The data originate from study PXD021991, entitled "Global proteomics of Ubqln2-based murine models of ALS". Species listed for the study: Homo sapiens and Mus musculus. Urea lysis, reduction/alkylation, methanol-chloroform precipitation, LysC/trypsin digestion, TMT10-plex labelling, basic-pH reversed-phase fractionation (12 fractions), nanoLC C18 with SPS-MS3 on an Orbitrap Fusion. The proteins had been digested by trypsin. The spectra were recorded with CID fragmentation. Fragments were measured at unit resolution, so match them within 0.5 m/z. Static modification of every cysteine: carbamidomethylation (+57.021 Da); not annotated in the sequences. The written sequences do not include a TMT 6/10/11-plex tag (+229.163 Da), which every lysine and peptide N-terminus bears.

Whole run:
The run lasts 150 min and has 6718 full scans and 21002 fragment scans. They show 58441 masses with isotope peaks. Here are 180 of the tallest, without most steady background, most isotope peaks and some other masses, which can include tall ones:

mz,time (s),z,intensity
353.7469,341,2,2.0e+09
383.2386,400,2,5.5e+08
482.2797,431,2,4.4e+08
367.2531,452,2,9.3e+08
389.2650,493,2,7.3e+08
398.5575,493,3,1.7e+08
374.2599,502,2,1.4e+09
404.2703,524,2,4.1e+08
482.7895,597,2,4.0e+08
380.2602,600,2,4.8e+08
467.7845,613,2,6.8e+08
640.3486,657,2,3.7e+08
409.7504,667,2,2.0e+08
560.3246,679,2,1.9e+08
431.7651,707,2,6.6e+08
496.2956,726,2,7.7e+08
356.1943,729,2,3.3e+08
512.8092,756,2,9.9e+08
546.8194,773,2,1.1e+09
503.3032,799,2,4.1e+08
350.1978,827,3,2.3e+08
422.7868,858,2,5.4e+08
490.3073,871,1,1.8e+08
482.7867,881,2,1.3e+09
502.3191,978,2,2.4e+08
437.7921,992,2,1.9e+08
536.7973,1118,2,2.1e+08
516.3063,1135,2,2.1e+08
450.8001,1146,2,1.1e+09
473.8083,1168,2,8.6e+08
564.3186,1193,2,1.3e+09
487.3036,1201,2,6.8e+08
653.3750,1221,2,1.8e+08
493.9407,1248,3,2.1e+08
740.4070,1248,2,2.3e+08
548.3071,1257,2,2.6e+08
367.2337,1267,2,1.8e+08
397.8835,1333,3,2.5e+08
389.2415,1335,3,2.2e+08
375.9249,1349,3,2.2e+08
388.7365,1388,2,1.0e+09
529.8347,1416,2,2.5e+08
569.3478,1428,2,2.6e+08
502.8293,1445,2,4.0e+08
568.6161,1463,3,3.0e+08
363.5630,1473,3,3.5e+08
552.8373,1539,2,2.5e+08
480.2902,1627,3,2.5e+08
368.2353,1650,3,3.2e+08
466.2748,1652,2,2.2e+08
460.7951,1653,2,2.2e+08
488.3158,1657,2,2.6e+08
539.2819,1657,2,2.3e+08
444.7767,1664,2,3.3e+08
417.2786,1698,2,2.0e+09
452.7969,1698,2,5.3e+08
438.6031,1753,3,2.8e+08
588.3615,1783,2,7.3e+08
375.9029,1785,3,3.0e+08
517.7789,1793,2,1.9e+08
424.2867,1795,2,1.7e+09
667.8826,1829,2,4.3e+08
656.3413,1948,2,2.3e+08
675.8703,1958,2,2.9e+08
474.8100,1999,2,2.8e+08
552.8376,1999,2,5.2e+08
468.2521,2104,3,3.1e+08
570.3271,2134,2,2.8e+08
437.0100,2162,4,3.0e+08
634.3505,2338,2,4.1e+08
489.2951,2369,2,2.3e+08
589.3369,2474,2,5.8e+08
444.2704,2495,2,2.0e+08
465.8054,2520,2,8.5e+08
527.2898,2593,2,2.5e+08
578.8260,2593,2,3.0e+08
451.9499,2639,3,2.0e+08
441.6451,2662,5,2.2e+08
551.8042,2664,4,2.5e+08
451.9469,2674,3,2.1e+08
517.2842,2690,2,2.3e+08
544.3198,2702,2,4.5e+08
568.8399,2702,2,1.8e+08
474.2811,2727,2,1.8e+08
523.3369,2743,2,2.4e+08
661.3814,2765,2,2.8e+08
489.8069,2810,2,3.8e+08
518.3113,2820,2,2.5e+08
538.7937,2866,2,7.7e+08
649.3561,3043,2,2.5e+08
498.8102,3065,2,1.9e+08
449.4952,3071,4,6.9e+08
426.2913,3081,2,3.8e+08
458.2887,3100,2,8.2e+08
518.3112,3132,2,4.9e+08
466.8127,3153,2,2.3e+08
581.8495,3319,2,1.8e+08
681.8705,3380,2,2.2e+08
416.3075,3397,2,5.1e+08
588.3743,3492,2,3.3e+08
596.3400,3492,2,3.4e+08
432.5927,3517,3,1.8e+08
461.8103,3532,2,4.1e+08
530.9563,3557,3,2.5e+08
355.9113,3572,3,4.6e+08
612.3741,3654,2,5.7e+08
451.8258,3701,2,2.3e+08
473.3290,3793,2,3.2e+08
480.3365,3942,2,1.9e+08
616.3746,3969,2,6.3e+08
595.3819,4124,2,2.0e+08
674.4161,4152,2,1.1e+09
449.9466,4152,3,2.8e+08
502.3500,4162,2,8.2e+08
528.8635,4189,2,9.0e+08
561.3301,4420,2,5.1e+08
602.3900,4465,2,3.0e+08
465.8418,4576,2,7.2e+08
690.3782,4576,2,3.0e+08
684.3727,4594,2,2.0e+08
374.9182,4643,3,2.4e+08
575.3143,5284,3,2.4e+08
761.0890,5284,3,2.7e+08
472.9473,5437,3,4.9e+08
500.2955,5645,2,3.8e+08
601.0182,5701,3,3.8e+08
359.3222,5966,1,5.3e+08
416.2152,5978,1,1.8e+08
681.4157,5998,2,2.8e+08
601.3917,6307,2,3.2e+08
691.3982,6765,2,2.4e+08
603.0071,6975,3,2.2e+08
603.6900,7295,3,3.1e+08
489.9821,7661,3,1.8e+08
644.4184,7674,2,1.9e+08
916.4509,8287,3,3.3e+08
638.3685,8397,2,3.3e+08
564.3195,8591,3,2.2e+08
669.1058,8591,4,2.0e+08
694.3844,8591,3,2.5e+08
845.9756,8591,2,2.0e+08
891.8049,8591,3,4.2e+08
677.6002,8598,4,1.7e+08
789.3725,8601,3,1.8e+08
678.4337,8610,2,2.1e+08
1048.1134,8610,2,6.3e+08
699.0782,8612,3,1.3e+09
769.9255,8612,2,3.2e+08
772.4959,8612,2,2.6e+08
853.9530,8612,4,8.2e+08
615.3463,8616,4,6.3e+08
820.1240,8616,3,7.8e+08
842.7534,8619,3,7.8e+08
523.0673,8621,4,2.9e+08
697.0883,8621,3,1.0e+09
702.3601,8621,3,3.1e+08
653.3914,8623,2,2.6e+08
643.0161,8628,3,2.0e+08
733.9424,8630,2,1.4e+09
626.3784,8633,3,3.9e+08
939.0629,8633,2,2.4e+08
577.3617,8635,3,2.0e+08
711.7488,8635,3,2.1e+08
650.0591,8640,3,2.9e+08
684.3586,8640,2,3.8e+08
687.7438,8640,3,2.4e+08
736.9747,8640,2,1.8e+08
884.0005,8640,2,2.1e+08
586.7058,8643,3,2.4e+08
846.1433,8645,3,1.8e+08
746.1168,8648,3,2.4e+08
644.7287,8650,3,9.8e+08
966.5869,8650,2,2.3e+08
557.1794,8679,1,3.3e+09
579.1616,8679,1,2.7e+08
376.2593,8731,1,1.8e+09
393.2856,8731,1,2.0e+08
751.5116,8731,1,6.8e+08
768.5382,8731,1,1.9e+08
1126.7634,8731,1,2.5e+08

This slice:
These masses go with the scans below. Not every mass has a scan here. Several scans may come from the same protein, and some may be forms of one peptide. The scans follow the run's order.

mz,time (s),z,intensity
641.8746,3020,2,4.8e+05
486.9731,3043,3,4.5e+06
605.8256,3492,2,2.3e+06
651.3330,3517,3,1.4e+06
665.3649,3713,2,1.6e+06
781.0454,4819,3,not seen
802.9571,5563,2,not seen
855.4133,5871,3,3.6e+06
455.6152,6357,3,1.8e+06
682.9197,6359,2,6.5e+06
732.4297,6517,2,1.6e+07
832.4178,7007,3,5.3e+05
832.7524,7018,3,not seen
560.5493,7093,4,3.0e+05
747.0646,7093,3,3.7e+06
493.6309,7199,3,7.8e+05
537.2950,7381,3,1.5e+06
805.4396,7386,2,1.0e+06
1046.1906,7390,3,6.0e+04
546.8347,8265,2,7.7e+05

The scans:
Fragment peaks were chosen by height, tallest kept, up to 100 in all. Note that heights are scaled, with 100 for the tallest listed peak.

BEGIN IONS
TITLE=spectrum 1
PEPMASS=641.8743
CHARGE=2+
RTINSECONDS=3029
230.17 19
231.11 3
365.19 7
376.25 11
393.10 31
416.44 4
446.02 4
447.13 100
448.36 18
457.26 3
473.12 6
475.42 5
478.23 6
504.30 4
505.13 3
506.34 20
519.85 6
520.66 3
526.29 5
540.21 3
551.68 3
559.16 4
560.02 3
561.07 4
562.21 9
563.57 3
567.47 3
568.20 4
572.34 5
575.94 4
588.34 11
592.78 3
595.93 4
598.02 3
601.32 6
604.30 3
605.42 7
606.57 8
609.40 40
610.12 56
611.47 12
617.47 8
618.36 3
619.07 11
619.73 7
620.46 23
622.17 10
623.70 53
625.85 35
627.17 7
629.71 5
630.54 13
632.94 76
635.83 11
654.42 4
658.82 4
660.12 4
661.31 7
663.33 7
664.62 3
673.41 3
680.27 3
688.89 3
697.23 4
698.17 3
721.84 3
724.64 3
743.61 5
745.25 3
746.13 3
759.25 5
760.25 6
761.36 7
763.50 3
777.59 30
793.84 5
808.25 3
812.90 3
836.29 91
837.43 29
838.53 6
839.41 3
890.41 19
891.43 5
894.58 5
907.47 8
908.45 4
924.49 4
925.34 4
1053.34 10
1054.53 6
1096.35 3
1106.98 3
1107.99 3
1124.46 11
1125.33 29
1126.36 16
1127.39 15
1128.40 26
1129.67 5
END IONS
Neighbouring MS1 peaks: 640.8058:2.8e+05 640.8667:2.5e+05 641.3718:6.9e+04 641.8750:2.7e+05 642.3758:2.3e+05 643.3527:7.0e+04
Candidates, best first:
- YINTDAK: 0.98
Peak annotations: 365.19 is a1; 376.25 is y1; 393.10 is b1; 447.13 is y2; 478.23 is a2; 506.34 is b2; 562.21 is y3; 620.46 is b3; 632.94 is precursor-H2O 2+; 663.33 is y4; 777.59 is y5; 836.29 is b5; 837.43 is b5 isotope; 890.41 is y6; 891.43 is y6 isotope; 907.47 is b6; 908.45 is b6 isotope

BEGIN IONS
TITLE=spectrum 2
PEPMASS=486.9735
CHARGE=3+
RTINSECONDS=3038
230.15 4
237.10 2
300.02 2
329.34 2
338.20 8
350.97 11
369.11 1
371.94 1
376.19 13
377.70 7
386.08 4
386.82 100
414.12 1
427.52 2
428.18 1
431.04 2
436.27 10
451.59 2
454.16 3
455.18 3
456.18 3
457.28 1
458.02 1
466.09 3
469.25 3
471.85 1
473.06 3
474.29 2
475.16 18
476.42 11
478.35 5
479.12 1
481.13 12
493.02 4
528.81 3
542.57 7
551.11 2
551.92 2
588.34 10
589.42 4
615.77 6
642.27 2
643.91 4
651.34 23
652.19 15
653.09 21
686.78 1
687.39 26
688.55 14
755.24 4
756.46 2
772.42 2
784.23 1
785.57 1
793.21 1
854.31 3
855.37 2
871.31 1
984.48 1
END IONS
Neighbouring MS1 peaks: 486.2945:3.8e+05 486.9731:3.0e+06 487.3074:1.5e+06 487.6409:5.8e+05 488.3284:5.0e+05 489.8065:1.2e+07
Candidates, best first:
- SRPSDVIVK: 0.99
Peak annotations: 329.34 is b4 2+; 376.19 is y1; 377.70 is b5-H2O 2+; 386.82 is b5 2+; 436.27 is b6 2+ or y6-H2O 2+; 455.18 is b2-H2O; 473.06 is b2; 475.16 is y2; 481.13 is precursor-H2O 3+; 493.02 is b7 2+; 588.34 is y3; 589.42 is y3 isotope; 687.39 is y4; 688.55 is y4 isotope

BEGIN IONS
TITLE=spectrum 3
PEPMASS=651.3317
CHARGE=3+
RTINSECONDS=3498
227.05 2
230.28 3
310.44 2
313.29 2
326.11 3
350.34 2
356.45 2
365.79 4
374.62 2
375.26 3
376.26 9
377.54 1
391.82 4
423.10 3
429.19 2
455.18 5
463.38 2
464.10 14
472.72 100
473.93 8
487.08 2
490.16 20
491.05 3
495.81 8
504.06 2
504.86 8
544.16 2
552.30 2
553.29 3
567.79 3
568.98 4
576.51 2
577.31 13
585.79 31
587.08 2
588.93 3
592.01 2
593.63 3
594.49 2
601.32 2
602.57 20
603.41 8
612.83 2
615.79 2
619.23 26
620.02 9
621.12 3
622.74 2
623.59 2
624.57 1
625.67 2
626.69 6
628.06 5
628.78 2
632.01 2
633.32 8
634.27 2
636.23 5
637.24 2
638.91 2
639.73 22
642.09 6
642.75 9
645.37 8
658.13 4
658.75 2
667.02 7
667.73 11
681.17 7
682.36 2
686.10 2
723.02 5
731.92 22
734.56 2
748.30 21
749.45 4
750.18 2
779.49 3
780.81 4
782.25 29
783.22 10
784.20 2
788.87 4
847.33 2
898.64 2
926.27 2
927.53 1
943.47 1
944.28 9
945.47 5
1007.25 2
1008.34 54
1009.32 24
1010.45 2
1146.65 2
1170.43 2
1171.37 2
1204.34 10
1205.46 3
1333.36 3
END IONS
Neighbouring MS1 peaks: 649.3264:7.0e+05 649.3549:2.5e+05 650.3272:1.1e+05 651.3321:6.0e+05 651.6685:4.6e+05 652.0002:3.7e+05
Candidates, best first:
- YCQTPEPVEENK: 0.99
Peak annotations: 376.26 is y1; 464.10 is y6-NH3 2+ or y6-H2O 2+; 472.72 is y6 2+; 490.16 is y2; 491.05 is y2 isotope; 577.31 is y8-NH3 2+ or y8-H2O 2+; 585.79 is y8 2+; 602.57 is b8 2+; 619.23 is y3; 636.23 is y9 2+; 667.73 is b9 2+; 681.17 is b3; 682.36 is b3 isotope; 731.92 is b10 2+; 748.30 is y4; 749.45 is y4 isotope; 782.25 is b4; 783.22 is b4 isotope; 788.87 is b11 2+; 944.28 is y6; 945.47 is y6 isotope; 1008.34 is b6; 1009.32 is b6 isotope; 1204.34 is b8; 1205.46 is b8 isotope

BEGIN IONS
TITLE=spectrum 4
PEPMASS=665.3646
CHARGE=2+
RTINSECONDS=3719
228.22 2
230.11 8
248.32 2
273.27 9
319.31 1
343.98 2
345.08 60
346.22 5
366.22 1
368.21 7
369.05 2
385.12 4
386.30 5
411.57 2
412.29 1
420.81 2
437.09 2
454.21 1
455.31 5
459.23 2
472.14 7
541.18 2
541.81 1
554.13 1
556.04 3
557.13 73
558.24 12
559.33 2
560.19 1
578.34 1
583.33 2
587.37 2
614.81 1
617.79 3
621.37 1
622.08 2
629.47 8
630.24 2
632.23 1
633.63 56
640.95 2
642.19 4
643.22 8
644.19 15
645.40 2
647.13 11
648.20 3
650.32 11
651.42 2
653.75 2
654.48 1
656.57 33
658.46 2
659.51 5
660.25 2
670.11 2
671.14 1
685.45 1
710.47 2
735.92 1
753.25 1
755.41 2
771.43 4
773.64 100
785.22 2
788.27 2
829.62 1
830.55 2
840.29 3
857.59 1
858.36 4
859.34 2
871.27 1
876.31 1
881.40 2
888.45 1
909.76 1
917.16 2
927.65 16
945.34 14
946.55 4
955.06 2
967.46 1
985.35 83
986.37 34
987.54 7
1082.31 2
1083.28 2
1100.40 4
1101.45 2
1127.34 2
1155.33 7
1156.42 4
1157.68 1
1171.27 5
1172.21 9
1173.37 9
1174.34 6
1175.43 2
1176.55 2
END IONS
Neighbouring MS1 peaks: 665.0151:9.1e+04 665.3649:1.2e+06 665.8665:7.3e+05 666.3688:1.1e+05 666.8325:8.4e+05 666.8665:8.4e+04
Candidates, best first:
- DPDITSSPIR: 0.99
Peak annotations: 345.08 is b1; 385.12 is y3; 472.14 is y4; 541.18 is y5-H2O; 557.13 is b3; 558.24 is b3 isotope; 643.22 is y6-NH3; 656.57 is precursor-H2O 2+; 660.25 is y6; 771.43 is b5; 840.29 is b6-H2O; 858.36 is b6; 859.34 is b6 isotope; 945.34 is b7; 985.35 is y9; 986.37 is y9 isotope

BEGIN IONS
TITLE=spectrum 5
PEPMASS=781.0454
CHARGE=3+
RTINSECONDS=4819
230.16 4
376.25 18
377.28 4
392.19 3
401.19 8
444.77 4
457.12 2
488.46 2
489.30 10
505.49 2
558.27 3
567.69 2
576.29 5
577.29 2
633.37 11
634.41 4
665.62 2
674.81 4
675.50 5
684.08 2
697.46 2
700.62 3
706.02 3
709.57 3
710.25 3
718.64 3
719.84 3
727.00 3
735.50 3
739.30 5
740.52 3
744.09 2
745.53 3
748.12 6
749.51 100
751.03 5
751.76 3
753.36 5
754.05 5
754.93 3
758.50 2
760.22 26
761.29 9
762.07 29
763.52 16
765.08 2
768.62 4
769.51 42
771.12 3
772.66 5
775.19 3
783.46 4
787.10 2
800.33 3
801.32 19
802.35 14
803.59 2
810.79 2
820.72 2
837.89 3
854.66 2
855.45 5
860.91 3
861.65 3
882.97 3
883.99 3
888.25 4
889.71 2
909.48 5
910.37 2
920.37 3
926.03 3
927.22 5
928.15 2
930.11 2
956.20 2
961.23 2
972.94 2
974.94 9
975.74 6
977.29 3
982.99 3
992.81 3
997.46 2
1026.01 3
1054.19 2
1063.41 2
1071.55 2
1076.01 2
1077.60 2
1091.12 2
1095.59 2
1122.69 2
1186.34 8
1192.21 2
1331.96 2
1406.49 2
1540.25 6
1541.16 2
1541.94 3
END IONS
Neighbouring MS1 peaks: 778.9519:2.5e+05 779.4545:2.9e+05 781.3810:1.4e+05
Candidates, best first:
- NDSWESEDSSSSPAGSLK: 0.99
Peak annotations: 376.25 is y1; 377.28 is y1 isotope; 401.19 is y6 2+; 489.30 is y2; 576.29 is y3; 577.29 is y3 isotope; 633.37 is y4; 634.41 is y4 isotope; 697.46 is y12 2+; 762.07 is b12-H2O 2+; 783.46 is y6-H2O; 801.32 is y6

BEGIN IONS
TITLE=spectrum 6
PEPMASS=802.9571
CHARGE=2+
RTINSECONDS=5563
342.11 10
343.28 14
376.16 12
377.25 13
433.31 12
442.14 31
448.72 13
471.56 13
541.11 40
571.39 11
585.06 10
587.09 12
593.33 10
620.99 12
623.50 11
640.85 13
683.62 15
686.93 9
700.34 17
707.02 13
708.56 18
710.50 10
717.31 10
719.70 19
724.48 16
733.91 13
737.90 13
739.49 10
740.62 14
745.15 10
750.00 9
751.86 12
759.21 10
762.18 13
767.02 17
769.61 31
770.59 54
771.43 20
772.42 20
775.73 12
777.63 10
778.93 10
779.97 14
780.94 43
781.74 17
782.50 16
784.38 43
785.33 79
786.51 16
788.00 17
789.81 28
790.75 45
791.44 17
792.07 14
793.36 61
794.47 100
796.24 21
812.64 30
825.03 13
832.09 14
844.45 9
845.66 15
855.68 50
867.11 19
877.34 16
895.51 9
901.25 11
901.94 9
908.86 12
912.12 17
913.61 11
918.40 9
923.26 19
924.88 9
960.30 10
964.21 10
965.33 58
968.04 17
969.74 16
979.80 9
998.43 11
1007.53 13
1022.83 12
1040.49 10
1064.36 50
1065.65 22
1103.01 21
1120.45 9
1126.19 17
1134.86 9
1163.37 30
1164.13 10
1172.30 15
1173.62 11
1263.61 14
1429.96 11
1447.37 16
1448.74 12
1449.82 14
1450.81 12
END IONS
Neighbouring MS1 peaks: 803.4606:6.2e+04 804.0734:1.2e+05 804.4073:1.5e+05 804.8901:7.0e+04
Candidates, best first:
- IVVVGDAECGK: 0.99
Peak annotations: 343.28 is b1; 376.16 is y1; 433.31 is y2; 442.14 is b2; 541.11 is b3; 593.33 is y3; 793.36 is y5; 965.33 is y7; 1064.36 is y8; 1163.37 is y9

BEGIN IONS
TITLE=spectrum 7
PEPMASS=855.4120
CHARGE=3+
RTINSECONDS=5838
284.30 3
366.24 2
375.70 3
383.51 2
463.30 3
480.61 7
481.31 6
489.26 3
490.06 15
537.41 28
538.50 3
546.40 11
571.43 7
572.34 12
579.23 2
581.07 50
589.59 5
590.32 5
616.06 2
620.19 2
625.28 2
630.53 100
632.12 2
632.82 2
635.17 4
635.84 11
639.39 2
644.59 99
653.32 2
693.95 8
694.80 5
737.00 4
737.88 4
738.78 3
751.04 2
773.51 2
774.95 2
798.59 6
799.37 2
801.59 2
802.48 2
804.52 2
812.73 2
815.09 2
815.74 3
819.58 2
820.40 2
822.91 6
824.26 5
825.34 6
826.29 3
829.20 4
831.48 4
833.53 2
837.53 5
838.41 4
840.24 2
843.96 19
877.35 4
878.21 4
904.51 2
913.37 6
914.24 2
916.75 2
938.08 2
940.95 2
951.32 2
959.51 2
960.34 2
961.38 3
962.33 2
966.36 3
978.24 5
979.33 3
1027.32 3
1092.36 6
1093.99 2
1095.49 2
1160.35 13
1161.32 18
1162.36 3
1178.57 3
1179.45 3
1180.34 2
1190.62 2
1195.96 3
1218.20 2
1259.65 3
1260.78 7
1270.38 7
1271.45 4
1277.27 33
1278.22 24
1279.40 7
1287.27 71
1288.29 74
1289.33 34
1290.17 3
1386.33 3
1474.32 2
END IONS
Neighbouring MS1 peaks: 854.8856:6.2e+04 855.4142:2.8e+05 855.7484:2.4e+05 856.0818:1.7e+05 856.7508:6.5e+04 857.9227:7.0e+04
Candidates, best first:
- TCEEQTLSVPYNDYGDSK: 0.99
Peak annotations: 490.06 is b6 2+; 546.40 is b7 2+; 620.19 is b3; 630.53 is b9-H2O 2+; 644.59 is y9 2+; 843.96 is y13 2+; 913.37 is y6; 914.24 is y6 isotope; 978.24 is b6; 979.33 is b6 isotope; 1027.32 is y7; 1160.35 is b8-H2O; 1161.32 is b8-NH3; 1162.36 is b8-NH3 isotope; 1277.27 is b9; 1278.22 is b9 isotope; 1287.27 is y9; 1386.33 is y10

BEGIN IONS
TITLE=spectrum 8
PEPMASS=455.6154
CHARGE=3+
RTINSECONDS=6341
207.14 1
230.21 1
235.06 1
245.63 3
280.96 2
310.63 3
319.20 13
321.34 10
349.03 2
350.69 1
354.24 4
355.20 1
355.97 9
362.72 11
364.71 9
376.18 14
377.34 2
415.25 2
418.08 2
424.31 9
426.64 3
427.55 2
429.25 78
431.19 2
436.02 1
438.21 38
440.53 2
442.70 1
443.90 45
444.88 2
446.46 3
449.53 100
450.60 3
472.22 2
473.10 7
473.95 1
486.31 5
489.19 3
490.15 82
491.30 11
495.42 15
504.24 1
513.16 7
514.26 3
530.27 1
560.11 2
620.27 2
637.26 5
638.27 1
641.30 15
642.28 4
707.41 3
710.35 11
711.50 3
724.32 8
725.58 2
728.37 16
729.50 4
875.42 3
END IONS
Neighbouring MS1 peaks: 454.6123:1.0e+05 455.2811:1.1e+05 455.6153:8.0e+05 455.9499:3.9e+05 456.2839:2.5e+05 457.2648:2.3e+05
Candidates, best first:
- LGIQSFNK: 0.99
Peak annotations: 245.63 is y2 2+; 319.20 is y3 2+; 321.34 is b4 2+; 362.72 is y4 2+; 364.71 is b5 2+; 376.18 is y1; 377.34 is y1 isotope; 426.64 is y5 2+; 429.25 is b6-H2O 2+; 438.21 is b6 2+; 449.53 is precursor-H2O 3+; 473.10 is y2-NH3; 473.95 is y2-NH3 isotope; 486.31 is b7-H2O 2+; 490.15 is y2; 491.30 is y2 isotope; 495.42 is b7 2+; 513.16 is b3; 514.26 is b3 isotope; 637.26 is y3; 638.27 is y3 isotope; 641.30 is b4; 642.28 is b4 isotope; 710.35 is b5-H2O; 711.50 is b5-H2O isotope; 724.32 is y4; 728.37 is b5; 729.50 is b5 isotope; 875.42 is b6

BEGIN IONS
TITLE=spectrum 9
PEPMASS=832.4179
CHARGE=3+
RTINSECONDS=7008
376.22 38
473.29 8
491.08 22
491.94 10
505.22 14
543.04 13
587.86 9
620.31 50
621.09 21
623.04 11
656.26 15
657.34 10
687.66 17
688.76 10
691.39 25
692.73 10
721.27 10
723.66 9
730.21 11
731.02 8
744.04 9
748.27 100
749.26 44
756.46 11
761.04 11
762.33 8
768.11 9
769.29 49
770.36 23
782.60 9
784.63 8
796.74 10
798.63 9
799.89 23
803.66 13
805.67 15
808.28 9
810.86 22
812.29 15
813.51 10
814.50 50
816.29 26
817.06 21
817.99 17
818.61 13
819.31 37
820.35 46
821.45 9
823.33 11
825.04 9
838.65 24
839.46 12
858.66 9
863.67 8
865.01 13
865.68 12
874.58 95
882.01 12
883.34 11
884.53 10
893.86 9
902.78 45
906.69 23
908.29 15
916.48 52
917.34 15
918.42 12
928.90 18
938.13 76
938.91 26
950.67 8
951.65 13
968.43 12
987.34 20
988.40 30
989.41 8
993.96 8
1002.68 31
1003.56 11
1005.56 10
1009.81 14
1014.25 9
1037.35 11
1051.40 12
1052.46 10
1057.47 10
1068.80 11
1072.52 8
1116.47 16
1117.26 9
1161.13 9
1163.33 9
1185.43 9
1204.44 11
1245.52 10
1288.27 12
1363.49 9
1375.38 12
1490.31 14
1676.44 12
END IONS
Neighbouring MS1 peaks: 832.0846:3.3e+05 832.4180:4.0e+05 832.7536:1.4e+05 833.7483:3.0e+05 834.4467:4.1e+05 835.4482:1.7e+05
Candidates, best first:
- QNALLFAEEEDGEAGAEDK with an M+1 precursor: 0.99
Peak annotations: 376.22 is y1; 491.08 is y2; 620.31 is y3; 656.26 is b4; 691.39 is y4; 748.27 is y5; 749.26 is y5 isotope; 769.29 is b5; 770.36 is b5 isotope; 819.31 is y6; 865.01 is b14-H2O 2+; 902.78 is b15 2+; 916.48 is b6; 917.34 is b6 isotope; 928.90 is b16-H2O 2+; 938.13 is b16 2+; 988.40 is y8-NH3; 989.41 is y8-NH3 isotope; 1002.68 is b17 2+; 1005.56 is y8; 1116.47 is b8; 1245.52 is b9

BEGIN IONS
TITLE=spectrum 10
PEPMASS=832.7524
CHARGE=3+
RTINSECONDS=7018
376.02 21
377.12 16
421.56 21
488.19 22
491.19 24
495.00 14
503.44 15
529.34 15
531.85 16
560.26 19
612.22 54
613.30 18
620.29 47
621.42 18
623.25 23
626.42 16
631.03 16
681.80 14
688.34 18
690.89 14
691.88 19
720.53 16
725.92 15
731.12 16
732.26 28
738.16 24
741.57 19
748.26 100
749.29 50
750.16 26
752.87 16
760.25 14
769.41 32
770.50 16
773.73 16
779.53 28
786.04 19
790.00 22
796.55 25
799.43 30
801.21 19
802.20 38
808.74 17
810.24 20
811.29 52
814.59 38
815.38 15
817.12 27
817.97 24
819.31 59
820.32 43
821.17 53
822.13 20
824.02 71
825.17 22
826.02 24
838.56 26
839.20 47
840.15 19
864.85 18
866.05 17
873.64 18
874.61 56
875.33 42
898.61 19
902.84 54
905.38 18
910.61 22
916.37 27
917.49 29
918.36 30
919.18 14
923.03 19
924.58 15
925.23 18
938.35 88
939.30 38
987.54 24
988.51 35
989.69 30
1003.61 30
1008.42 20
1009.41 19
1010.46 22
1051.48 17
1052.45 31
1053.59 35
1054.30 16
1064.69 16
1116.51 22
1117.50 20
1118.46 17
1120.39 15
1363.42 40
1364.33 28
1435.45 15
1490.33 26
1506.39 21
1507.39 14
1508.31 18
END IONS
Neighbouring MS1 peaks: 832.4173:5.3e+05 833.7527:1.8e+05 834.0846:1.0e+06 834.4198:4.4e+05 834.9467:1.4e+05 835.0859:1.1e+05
Candidates, best first:
- QNALLFAEEEDGEAGAEDK with an M+2 precursor: 0.95
Peak annotations: 376.02 is y1; 491.19 is y2; 620.29 is y3; 621.42 is y3 isotope; 623.25 is b9 2+; 748.26 is y5; 749.29 is y5 isotope; 769.41 is b5; 770.50 is b5 isotope; 773.73 is b12 2+; 790.00 is y13 2+; 819.31 is y6; 838.56 is b13 2+; 902.84 is b15 2+; 916.37 is b6; 938.35 is b16 2+; 987.54 is b7; 1116.51 is b8; 1120.39 is y9

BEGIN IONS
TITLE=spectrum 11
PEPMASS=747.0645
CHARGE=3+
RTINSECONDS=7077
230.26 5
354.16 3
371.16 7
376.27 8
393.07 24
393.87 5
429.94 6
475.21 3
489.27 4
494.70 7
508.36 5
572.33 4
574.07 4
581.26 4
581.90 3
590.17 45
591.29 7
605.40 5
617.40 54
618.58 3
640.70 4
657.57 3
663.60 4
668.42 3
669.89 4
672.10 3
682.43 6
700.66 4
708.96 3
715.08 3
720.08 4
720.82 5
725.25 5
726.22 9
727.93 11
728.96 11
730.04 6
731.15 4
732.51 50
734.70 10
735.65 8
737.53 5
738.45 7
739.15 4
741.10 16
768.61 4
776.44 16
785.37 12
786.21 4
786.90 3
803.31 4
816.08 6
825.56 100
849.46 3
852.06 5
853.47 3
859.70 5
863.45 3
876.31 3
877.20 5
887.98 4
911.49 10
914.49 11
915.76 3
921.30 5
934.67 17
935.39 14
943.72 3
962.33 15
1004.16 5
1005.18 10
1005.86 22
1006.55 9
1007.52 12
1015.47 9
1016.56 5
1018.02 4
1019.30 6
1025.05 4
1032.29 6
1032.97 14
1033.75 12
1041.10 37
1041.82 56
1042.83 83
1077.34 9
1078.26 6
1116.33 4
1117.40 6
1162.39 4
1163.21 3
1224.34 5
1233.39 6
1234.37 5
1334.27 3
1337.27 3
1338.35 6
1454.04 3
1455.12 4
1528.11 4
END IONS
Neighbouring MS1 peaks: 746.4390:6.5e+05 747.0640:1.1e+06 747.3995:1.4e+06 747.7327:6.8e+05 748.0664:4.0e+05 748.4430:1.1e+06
Candidates, best first:
- STGDWTEAFTEGKPVR: 0.99
Peak annotations: 354.16 is y3-NH3; 371.16 is y3; 393.07 is y5 2+; 475.21 is b3; 581.90 is y8 2+; 590.17 is b4; 591.29 is b4 isotope; 617.40 is y9 2+; 727.93 is b11 2+; 732.51 is y11 2+; 741.10 is precursor-H2O 3+; 776.44 is b5; 785.37 is y5; 786.21 is y5 isotope; 825.56 is y12 2+; 911.49 is y14 2+; 914.49 is y6; 934.67 is b13 2+; 962.33 is y15 2+; 1006.55 is b7; 1015.47 is y7; 1016.56 is y7 isotope; 1032.97 is b15 2+; 1077.34 is b8; 1078.26 is b8 isotope

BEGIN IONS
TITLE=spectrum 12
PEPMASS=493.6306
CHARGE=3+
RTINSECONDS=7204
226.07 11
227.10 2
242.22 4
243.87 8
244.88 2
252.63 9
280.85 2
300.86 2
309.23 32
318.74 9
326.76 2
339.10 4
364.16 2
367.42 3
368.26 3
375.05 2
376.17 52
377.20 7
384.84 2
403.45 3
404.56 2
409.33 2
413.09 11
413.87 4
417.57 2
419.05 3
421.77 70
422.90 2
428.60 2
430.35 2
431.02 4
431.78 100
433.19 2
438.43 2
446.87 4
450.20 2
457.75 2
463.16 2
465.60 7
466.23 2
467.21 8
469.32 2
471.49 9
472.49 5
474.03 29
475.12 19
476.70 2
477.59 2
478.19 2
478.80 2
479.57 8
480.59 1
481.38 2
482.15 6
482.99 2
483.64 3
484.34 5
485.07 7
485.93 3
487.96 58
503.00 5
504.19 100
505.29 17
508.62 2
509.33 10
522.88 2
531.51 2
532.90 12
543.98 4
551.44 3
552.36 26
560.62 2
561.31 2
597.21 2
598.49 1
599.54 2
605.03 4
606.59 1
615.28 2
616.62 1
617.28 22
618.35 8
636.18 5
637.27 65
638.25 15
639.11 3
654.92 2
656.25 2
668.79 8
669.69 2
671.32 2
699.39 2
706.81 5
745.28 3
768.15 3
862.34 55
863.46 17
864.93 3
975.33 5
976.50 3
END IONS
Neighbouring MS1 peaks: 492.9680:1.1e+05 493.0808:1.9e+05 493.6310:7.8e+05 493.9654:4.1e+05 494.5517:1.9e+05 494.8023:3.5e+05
Candidates, best first:
- FPYPQIQK: 0.99
Peak annotations: 252.63 is y2 2+; 309.23 is y3 2+; 376.17 is y1; 421.77 is y5 2+; 431.78 is b5 2+; 504.19 is y2; 505.29 is y2 isotope; 552.36 is b7 2+; 617.28 is y3; 618.35 is y3 isotope; 637.27 is b3; 638.25 is b3 isotope; 745.28 is y4; 862.34 is b5; 863.46 is b5 isotope

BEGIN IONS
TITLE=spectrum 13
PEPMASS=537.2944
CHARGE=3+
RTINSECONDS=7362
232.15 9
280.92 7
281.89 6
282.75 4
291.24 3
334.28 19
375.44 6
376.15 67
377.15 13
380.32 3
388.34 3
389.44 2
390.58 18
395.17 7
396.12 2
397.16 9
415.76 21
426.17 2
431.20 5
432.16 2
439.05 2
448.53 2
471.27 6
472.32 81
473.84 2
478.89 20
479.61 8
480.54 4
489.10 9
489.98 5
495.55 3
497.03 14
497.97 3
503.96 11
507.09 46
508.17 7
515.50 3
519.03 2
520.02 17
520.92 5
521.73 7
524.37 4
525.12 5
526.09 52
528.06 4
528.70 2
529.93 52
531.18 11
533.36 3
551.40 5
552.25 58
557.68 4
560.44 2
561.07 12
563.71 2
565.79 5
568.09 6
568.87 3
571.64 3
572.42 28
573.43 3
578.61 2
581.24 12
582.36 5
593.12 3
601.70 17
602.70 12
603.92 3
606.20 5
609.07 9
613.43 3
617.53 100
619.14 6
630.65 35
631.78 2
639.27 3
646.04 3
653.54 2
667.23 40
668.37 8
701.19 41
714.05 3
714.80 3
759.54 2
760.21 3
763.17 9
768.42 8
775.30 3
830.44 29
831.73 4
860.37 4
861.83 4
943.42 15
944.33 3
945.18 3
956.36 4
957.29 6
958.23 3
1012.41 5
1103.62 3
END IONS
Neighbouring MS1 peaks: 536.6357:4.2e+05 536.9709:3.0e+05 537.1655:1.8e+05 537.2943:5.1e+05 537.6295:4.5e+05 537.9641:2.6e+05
Candidates, best first:
- DVDSLALCMK: 0.99
Peak annotations: 334.28 is y3 2+; 376.15 is y1; 377.15 is y1 isotope; 390.58 is y4 2+; 415.76 is b6 2+; 472.32 is b7 2+; 507.09 is y2; 508.17 is y2 isotope; 526.09 is y7 2+; 552.25 is b8 2+; 617.53 is b9 2+; 667.23 is y3; 668.37 is y3 isotope; 830.44 is b6; 943.42 is b7; 944.33 is b7 isotope

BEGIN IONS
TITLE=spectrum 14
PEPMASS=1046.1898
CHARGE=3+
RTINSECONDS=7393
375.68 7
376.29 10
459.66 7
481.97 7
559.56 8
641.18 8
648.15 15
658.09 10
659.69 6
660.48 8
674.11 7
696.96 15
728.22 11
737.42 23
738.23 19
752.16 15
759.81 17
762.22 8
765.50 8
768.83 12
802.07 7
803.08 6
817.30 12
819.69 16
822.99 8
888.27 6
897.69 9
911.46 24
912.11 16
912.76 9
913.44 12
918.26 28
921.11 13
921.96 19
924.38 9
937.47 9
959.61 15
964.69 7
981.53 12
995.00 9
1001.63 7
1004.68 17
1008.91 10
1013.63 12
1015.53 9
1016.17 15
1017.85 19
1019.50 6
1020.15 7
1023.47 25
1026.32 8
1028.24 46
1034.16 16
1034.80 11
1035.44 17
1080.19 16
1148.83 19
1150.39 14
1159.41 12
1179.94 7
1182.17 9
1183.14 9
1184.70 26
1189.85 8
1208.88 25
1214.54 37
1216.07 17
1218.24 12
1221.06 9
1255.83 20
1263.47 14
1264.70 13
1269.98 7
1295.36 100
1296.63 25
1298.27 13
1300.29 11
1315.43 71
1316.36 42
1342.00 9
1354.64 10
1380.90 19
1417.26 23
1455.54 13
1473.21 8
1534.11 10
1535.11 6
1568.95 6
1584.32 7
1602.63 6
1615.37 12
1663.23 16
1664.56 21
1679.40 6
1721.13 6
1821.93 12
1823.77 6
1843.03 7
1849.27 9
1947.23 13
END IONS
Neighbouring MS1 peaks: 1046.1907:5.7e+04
Candidates, best first:
- AMQNSEYELPAAEGTPNGEVGASDLK: 0.90
Peak annotations: 376.29 is y1; 459.66 is y7 2+; 674.11 is b4; 737.42 is y13 2+; 762.22 is y5; 911.46 is b15 2+; 918.26 is y7; 959.61 is b16 2+; 1150.39 is b20-H2O 2+; 1159.41 is b20 2+; 1182.17 is b8; 1214.54 is b22-H2O 2+; 1218.24 is y10; 1295.36 is b9; 1315.43 is y11; 1316.36 is y11 isotope; 1380.90 is b25 2+; 1602.63 is y14; 1823.77 is y17-H2O

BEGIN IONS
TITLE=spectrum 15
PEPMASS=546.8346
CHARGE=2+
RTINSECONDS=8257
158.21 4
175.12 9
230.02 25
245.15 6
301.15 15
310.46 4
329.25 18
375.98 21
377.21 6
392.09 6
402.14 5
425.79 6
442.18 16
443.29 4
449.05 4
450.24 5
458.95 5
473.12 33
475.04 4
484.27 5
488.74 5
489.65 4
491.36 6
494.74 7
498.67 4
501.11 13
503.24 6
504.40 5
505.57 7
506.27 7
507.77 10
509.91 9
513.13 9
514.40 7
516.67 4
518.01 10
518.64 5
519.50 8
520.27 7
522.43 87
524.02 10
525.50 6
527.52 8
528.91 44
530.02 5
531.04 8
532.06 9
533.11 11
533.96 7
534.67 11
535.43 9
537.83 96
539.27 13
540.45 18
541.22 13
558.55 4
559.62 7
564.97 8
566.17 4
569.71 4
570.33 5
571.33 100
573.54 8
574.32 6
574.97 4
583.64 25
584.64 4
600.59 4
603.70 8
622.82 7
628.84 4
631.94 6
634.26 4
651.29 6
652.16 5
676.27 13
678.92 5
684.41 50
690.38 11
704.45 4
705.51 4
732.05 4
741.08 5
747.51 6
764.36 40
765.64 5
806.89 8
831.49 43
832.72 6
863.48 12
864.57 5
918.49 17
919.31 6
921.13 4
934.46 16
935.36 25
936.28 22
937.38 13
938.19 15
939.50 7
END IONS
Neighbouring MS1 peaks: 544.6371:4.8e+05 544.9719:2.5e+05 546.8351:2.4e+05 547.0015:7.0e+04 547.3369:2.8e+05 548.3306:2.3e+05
Candidates, best first:
- VLELFSR: 0.95
Peak annotations: 175.12 is y1; 301.15 is a1; 329.25 is b1; 442.18 is b2; 443.29 is b2 isotope; 522.43 is y4; 537.83 is precursor-H2O 2+; 571.33 is b3; 634.26 is y5-NH3; 651.29 is y5; 684.41 is b4; 764.36 is y6; 831.49 is b5; 918.49 is b6; 919.31 is b6 isotope

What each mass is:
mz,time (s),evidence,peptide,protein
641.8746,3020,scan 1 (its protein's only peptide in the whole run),YINTDAK,Trpc4ap (rests on one peptide)
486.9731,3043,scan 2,SRPSDVIVK,Astn1
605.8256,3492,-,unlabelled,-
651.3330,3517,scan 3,YCQTPEPVEENK,BRAP
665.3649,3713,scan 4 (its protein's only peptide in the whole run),DPDITSSPIR,Cdh8 (rests on one peptide)
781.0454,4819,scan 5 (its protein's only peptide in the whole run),NDSWESEDSSSSPAGSLK,Uncharacterized protein C8orf34 homolog (Q8BZJ8) (rests on one peptide)
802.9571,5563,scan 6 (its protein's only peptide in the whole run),IVVVGDAECGK,Rnd2 (rests on one peptide)
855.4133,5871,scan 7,TCEEQTLSVPYNDYGDSK,Astn1
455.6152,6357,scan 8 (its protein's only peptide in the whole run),LGIQSFNK,Cd34 (rests on one peptide)
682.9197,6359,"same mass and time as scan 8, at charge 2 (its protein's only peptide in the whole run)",LGIQSFNK,Cd34 (rests on one peptide)
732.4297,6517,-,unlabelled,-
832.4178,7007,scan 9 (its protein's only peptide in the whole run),QNALLFAEEEDGEAGAEDK with an M+1 precursor,Vgf (rests on one peptide)
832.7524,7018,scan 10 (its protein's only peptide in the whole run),QNALLFAEEEDGEAGAEDK with an M+2 precursor,Vgf (rests on one peptide)
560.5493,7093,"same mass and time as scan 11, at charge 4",STGDWTEAFTEGKPVR,Rtn3
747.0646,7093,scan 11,STGDWTEAFTEGKPVR,Rtn3
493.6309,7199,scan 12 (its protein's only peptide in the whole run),FPYPQIQK,Map2k5 (rests on one peptide)
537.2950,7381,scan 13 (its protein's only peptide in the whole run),DVDSLALCMK,Faah (rests on one peptide)
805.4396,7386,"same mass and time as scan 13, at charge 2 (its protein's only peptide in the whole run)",DVDSLALCMK,Faah (rests on one peptide)
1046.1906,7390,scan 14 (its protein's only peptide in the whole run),AMQNSEYELPAAEGTPNGEVGASDLK,Golga1 (rests on one peptide)
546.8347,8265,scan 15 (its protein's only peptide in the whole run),VLELFSR,Nat8f4 (rests on one peptide)

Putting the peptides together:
- Scans 2 and 7: 2 peptides of Astrotactin-1 (Astn1, Q61137). These scans cover residues 1142-1150 and 1283-1300 of its 1302 residues.